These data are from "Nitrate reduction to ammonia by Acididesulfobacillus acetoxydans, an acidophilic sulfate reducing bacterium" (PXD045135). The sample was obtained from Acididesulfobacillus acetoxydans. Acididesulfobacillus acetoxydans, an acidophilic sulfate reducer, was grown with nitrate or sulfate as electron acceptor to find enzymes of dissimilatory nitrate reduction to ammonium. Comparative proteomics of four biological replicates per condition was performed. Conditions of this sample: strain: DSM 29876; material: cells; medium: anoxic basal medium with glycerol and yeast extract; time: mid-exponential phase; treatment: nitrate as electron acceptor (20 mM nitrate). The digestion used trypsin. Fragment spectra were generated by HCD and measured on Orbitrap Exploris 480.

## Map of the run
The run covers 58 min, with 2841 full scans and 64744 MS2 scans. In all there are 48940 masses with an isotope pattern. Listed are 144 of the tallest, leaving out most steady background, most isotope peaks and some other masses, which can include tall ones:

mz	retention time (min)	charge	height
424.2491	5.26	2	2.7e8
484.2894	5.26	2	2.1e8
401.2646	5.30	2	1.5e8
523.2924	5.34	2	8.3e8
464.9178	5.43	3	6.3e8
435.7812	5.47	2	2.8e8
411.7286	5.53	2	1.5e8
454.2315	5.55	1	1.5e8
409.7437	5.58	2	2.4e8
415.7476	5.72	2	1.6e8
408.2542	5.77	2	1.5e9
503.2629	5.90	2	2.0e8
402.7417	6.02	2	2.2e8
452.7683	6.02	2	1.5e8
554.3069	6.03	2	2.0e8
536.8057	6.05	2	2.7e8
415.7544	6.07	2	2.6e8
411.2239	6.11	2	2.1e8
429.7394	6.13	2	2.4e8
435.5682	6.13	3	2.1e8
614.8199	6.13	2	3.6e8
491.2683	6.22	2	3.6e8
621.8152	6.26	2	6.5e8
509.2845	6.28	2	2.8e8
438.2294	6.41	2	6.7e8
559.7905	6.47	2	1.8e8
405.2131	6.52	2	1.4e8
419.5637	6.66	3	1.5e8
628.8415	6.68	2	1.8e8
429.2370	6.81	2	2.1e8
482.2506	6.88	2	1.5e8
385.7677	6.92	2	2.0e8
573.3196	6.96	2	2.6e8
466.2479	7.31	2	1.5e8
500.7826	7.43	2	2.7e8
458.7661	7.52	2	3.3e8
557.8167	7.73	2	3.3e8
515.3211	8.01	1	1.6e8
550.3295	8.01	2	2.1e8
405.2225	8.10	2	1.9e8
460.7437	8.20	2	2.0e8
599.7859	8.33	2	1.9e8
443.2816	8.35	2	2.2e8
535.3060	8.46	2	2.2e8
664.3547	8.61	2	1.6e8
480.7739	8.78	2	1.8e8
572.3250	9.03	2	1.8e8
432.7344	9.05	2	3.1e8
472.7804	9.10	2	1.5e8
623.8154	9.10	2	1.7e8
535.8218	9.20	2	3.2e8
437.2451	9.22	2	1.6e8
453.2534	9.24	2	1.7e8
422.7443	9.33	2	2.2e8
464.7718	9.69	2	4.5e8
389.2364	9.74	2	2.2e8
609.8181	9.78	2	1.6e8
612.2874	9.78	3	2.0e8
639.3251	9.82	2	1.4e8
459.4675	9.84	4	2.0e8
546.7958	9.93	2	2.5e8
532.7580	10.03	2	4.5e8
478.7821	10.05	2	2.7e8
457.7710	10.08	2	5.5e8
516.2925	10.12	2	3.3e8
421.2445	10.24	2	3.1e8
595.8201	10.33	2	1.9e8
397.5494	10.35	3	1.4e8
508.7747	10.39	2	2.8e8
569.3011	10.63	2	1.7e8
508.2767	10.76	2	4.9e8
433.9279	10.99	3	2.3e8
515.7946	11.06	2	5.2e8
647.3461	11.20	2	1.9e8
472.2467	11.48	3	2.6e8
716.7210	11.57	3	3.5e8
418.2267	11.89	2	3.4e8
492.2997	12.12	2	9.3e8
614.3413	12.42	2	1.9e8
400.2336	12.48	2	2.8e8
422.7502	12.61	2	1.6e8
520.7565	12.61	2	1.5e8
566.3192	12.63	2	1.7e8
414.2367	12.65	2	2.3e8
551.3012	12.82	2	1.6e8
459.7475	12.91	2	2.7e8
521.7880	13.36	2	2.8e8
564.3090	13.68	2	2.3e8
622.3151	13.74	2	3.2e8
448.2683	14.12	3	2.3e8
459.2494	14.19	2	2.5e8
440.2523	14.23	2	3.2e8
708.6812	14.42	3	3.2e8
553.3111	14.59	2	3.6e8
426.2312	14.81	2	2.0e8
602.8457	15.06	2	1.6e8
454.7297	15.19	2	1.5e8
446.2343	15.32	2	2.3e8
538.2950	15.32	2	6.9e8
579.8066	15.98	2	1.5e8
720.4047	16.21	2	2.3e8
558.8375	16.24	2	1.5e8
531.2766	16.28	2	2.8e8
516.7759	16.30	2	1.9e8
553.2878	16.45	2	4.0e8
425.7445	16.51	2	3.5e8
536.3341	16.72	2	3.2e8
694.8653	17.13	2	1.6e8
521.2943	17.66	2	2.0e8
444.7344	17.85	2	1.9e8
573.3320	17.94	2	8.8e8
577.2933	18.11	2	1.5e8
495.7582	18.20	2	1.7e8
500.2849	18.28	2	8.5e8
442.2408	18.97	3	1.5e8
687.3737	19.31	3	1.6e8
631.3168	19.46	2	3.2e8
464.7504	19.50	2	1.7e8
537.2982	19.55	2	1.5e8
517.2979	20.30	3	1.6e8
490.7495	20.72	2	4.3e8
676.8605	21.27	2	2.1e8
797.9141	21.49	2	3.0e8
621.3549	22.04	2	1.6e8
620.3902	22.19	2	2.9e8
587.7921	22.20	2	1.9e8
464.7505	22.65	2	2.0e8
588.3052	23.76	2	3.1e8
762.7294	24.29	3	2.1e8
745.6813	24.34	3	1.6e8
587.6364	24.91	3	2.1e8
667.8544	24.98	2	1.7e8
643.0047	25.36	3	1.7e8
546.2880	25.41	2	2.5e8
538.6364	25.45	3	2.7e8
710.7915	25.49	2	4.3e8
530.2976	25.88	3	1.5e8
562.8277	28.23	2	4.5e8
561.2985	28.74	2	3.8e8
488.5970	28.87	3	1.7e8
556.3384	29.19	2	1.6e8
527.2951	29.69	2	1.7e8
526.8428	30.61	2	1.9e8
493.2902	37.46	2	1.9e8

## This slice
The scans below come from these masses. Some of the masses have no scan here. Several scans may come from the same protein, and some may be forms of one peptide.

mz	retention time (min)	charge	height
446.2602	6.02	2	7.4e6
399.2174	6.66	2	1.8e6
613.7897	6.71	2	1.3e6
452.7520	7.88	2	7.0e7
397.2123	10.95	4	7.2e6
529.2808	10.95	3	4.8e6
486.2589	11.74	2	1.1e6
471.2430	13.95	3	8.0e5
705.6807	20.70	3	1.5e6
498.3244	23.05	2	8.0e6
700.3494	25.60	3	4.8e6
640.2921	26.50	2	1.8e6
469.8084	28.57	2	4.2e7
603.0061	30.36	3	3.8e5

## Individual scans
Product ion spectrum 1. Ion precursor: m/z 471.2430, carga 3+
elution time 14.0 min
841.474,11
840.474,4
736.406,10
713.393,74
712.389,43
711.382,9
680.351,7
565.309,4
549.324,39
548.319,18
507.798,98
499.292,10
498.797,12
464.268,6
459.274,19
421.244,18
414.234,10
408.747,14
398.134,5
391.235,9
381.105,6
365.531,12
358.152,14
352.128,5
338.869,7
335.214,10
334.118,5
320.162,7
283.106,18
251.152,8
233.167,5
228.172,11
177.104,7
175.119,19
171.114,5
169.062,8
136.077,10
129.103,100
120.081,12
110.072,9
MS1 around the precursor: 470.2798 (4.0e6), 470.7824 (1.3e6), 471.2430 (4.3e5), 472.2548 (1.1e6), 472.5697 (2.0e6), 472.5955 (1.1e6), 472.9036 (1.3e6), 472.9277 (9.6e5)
Peptide matches:
1. [Glu->pyro-Glu]-EGNDPTFGARPLR	70%
From: ATP-dependent Clp protease ATP-binding subunit signature (DEACI_0692, A0A8S0VVS2), if the peptide is right
Fragment matches:
120.081,imm F
169.062,b2
175.119,y1
283.106,b3
335.214,y6^2+
381.105,b4-NH3
398.134,b4
408.747,y7^2+
459.274,y8^2+
498.797,y9-H2O^2+
499.292,y9-NH3^2+
507.798,y9^2+
565.309,y10^2+

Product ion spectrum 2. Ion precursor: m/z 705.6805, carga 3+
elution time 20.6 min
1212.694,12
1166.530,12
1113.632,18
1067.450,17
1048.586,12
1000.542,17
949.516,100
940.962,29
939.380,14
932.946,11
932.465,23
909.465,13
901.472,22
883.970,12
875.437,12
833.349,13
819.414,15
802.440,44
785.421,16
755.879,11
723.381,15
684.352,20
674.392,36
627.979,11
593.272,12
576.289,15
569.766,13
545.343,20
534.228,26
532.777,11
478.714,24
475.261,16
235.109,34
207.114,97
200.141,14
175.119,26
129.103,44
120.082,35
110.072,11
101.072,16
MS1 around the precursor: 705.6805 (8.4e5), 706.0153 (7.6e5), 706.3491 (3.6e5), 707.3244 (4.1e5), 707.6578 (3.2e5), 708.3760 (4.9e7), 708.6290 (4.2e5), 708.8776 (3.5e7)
Peptide matches:
1. SFDQKGEM[Oxidation]QVFQEELKR	99%
From: Regulator of K+ conductance, C-terminal (DEACI_1335, A0A8S0WF54)
Fragment matches:
101.072,imm Q
120.082,imm F
175.119,y1
200.141,y3-NH3^2+
207.114,a2
235.109,b2
475.261,y7^2+
534.228,b9^2+
545.343,y4
674.392,y5
684.352,prec-CH4SO^3+
785.421,y6-NH3
802.440,y6
819.414,y13^2+
932.465,y15-NH3^2+
939.380,b8
940.962,y15^2+
949.516,y7
1048.586,y8
1067.450,b9
1166.530,b10

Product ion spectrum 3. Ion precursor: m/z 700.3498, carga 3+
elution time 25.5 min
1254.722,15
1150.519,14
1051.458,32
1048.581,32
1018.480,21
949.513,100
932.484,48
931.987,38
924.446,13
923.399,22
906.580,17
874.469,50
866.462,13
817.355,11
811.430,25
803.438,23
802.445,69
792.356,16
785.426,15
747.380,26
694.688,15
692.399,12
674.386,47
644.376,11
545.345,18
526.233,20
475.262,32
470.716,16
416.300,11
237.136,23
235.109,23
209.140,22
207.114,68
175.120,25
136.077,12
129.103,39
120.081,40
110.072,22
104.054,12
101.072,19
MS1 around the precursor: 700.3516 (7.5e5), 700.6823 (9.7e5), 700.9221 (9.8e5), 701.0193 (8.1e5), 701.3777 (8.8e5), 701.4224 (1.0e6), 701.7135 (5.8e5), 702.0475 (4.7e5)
Compared with scan 2, the neutral mass is about 15.99 Da lighter. The peaks in common include that scan's b2, y1, y4, y5, y6, y7, y7^2+ and y8. Shifted by that mass, divided by the ion's charge: that scan's b8 to 923.399, b9 to 1051.458, b9^2+ to 526.233, b10 to 1150.519, y13^2+ to 811.430.
Peptide matches:
1. SFDQKGEMQVFQEELKR	99%
From: Regulator of K+ conductance, C-terminal (DEACI_1335, A0A8S0WF54)
Fragment matches:
101.072,imm Q
104.054,imm M
120.081,imm F
175.120,y1
207.114,a2
235.109,b2
416.300,y3
475.262,y7^2+
526.233,b9^2+
545.345,y4
674.386,y5
747.380,y12^2+
785.426,y6-NH3
792.356,b7
802.445,y6
811.430,y13^2+
923.399,b8
932.484,y7-NH3
949.513,y7
1048.581,y8
1051.458,b9
1150.519,b10

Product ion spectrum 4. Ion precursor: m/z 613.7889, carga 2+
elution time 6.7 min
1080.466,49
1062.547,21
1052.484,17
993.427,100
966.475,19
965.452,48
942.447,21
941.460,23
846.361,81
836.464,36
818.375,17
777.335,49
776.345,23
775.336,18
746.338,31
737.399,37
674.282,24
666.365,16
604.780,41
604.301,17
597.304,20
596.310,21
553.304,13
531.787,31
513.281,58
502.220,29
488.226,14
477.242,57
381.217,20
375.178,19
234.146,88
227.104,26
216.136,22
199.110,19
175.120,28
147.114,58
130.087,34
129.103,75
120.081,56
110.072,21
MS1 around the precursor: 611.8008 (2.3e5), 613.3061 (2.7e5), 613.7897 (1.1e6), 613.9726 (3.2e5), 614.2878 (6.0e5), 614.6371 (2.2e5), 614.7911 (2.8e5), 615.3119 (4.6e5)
Peptide matches:
1. GTDERDTAFSK	98%
From: Peptidase S9, prolyl oligopeptidase, catalytic domain protein (DEACI_0793, A0A8S0W533)
Fragment matches:
120.081,imm F
129.103,y1-H2O
130.087,y1-NH3
147.114,y1
216.136,y2-H2O
234.146,y2
381.217,y3
477.242,y8^2+
553.304,y5
604.780,prec-H2O^2+
674.282,b6
775.336,b7
818.375,a8
846.361,b8
993.427,b9
1080.466,b10

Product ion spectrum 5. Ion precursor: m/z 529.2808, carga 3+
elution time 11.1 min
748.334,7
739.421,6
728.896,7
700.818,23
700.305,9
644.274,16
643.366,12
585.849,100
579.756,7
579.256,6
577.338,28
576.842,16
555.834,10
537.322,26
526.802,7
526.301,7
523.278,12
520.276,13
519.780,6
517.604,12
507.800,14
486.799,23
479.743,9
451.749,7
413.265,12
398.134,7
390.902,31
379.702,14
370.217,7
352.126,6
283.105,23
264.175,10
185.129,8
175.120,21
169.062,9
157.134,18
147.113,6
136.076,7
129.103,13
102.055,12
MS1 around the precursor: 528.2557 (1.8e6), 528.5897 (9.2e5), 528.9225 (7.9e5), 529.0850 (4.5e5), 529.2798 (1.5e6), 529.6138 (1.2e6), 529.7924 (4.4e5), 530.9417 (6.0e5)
Peptide matches:
1. EGNDPTFGARPLRR	99%
From: ATP-dependent Clp protease ATP-binding subunit signature (DEACI_0692, A0A8S0VVS2)
Fragment matches:
102.055,a1
169.062,b2-H2O
175.120,y1
283.105,b3-H2O
398.134,b4-H2O
413.265,y7^2+
486.799,y8^2+
523.278,prec-H2O^3+
537.322,y9^2+
576.842,y10-H2O^2+
577.338,y10-NH3^2+
585.849,y10^2+
643.366,y11^2+
728.896,y13^2+

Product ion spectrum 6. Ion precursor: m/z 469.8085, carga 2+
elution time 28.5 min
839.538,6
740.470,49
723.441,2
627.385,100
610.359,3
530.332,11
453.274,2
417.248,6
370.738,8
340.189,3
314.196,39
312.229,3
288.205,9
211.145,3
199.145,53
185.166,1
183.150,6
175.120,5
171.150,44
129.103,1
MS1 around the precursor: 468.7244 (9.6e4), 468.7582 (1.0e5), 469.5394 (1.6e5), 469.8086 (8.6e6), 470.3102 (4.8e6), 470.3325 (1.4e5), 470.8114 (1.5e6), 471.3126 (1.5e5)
Peptide matches:
1. VVLPIELR	99%
From: Antidote-toxin recognition MazE (DEACI_0504, A0A8S0X385)
Fragment matches:
171.150,a2
175.120,y1
183.150,internal LP-CO
199.145,b2
211.145,internal LP
288.205,y2
312.229,b3
314.196,y5^2+
340.189,internal PIE
370.738,y6^2+
417.248,y3
453.274,internal LPIE
530.332,y4
610.359,y5-NH3
627.385,y5
723.441,y6-NH3
740.470,y6
839.538,y7

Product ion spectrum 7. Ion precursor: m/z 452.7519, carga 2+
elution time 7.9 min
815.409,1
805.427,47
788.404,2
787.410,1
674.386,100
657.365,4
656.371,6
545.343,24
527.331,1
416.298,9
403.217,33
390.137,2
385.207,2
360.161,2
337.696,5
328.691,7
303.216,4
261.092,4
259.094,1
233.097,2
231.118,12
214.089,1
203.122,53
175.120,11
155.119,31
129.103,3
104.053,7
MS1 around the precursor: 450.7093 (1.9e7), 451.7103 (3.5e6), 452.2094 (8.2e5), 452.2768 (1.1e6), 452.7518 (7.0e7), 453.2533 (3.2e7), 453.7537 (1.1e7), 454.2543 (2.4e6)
Peptide matches:
1. VMEELKR	99%
From: ATP-dependent Clp protease ATP-binding subunit signature (DEACI_0692, A0A8S0VVS2)
Fragment matches:
104.053,imm M
175.120,y1
203.122,a2
231.118,b2
233.097,internal ME-CO
259.094,internal EE
261.092,internal ME
303.216,y2
328.691,y5-H2O^2+
337.696,y5^2+
360.161,b3
390.137,internal MEE
403.217,y6^2+
416.298,y3
527.331,y4-H2O
545.343,y4
656.371,y5-H2O
657.365,y5-NH3
674.386,y5
787.410,y6-H2O
788.404,y6-NH3
805.427,y6

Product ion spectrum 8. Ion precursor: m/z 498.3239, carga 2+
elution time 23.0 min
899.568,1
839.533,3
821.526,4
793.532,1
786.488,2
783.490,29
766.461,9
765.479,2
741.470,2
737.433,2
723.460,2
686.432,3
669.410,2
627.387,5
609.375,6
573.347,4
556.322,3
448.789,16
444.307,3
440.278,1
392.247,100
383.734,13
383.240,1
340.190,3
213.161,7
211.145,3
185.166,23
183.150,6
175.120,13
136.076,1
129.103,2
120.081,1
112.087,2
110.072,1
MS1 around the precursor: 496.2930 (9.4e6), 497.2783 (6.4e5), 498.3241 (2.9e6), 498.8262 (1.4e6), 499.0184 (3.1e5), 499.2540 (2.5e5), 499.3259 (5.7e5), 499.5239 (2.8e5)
Peptide matches:
1. VLPIELRR	99%
From: Antidote-toxin recognition MazE (DEACI_0504, A0A8S0X385)
Fragment matches:
112.087,imm R-NH3
175.120,y1
183.150,internal LP-CO
185.166,a2
211.145,internal LP
213.161,b2
340.190,internal PIE
383.240,y6-H2O^2+
383.734,y6-NH3^2+
392.247,y6^2+
440.278,y7-NH3^2+
444.307,y3
448.789,y7^2+
556.322,y4-NH3
573.347,y4
609.375,internal PIELR
669.410,y5-NH3
686.432,y5
765.479,y6-H2O
766.461,y6-NH3
783.490,y6
793.532,a7
821.526,b7

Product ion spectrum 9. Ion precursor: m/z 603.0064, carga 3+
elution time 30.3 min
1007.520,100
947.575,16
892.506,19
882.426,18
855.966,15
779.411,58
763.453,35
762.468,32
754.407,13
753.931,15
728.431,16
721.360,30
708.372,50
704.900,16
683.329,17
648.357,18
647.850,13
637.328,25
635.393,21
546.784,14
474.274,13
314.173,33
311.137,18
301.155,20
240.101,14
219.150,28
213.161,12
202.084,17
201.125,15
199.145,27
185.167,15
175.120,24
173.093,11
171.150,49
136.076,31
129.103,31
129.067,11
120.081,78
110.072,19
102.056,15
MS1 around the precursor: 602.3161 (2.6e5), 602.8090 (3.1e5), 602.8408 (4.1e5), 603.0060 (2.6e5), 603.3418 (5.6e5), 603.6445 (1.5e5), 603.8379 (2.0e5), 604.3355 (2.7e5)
Peptide matches:
1. NSVVIMTSNVGAAFLRK	90%
From: ATP-dependent Clp protease ATP-binding subunit signature (DEACI_0692, A0A8S0VVS2)
Fragment matches:
120.081,imm F
129.103,y1-H2O
202.084,b2
301.155,b3
647.850,y12^2+
648.357,y12^2+ M+1
753.931,y14^2+
762.468,y7
Probably co-isolated: VVDLAAYVAER, 2+, precursor 603.33. Ions: y1 175.120, b2 199.145, b3 314.173, y6 708.372, y7 779.411, y9 1007.520

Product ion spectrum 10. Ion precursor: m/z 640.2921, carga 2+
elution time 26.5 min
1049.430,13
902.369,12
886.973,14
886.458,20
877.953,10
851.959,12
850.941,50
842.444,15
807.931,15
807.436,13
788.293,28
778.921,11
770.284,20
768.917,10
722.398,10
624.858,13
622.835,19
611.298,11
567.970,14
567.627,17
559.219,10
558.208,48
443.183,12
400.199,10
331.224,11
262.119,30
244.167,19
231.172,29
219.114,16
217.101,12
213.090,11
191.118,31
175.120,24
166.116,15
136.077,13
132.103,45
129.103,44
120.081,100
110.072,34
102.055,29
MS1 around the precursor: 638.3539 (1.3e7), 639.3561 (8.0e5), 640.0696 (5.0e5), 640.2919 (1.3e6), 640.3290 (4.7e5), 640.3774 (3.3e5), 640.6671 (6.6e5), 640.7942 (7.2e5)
Peptide matches:
1. FNPDTEDTEVI	90%
From: Antidote-toxin recognition MazE (DEACI_0504, A0A8S0X385)
Fragment matches:
102.055,imm E
120.081,imm F
132.103,y1
231.172,y2
262.119,b2
558.208,internal PDTED
902.369,b8-H2O

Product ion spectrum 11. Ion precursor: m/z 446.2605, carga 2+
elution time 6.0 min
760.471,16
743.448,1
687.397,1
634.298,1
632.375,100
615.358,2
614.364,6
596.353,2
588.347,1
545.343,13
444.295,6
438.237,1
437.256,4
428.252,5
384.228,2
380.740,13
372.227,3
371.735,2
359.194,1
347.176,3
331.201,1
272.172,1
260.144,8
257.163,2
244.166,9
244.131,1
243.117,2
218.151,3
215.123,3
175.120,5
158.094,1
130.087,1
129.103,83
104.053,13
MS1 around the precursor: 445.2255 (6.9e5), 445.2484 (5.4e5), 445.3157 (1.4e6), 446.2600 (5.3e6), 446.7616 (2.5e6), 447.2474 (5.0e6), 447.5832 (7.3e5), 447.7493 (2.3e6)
Peptide matches:
1. MKSTGIVR	99%
From: Antidote-toxin recognition MazE (DEACI_0504, A0A8S0X385)
Fragment matches:
104.053,imm M
158.094,y1-NH3
175.120,y1
243.117,b2-NH3
257.163,y2-NH3
260.144,b2
347.176,b3
359.194,internal STGI
371.735,y7-H2O^2+
372.227,y7-NH3^2+
380.740,y7^2+
437.256,prec-H2O^2+
444.295,y4
545.343,y5
614.364,y6-H2O
632.375,y6
743.448,y7-NH3
760.471,y7

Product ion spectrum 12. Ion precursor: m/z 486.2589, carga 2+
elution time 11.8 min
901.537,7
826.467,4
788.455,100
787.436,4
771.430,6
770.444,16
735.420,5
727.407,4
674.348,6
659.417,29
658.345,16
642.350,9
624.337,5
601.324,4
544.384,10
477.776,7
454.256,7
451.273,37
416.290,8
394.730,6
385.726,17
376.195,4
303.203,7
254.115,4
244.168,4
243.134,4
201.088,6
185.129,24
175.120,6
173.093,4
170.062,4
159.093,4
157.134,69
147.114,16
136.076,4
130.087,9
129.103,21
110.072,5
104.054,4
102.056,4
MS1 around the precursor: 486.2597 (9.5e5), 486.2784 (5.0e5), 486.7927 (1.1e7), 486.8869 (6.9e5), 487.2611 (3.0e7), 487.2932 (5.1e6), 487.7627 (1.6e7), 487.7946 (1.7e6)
Peptide matches:
1. EALGFAAHR	90%
From: ATP-dependent Clp protease ATP-binding subunit signature (DEACI_0692, A0A8S0VVS2)
Fragment matches:
102.056,a1
110.072,imm H
173.093,a2
175.120,y1
201.088,b2
454.256,y4
601.324,y5
658.345,y6
771.430,y7
Probably co-isolated: ALEDKLGVK, 2+, precursor 486.79. Ions: y1 147.114, b2 185.129, y3 303.203, y4 416.290, y5 544.384, b7 727.407, y7 788.455, b8 826.467, y8 901.537

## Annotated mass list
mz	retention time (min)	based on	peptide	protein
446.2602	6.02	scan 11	MKSTGIVR	Antidote-toxin recognition MazE (A0A8S0X385)
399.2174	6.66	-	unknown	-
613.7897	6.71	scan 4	GTDERDTAFSK	Peptidase S9, prolyl oligopeptidase, catalytic domain protein (A0A8S0W533)
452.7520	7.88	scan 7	VMEELKR	ATP-dependent Clp protease ATP-binding subunit signature (A0A8S0VVS2)
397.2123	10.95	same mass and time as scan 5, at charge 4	EGNDPTFGARPLRR	ATP-dependent Clp protease ATP-binding subunit signature (A0A8S0VVS2)
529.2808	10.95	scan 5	EGNDPTFGARPLRR	ATP-dependent Clp protease ATP-binding subunit signature (A0A8S0VVS2)
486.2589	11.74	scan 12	EALGFAAHR	ATP-dependent Clp protease ATP-binding subunit signature (A0A8S0VVS2)
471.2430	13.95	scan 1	[Glu->pyro-Glu]-EGNDPTFGARPLR (uncertain)	ATP-dependent Clp protease ATP-binding subunit signature (A0A8S0VVS2), if the peptide is right
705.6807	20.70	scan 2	SFDQKGEM[Oxidation]QVFQEELKR	Regulator of K+ conductance, C-terminal (A0A8S0WF54)
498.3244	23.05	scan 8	VLPIELRR	Antidote-toxin recognition MazE (A0A8S0X385)
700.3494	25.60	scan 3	SFDQKGEMQVFQEELKR	Regulator of K+ conductance, C-terminal (A0A8S0WF54)
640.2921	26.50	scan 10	FNPDTEDTEVI	Antidote-toxin recognition MazE (A0A8S0X385)
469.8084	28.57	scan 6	VVLPIELR	Antidote-toxin recognition MazE (A0A8S0X385)
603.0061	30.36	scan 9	NSVVIMTSNVGAAFLRK	ATP-dependent Clp protease ATP-binding subunit signature (A0A8S0VVS2)

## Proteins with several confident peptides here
- Scans 5, 7, 9 and 12: 4 peptides of ATP-dependent Clp protease ATP-binding subunit signature (DEACI_0692, A0A8S0VVS2). These scans cover residues 660-685, 698-704 and 763-776 of its 815 residues. Scan 1 may belong here too.
- Scans 6, 8, 10 and 11: 4 peptides of Antidote-toxin recognition MazE (DEACI_0504, A0A8S0X385). These scans cover residues 1-8, 16-24 and 83-93 of its 93 residues.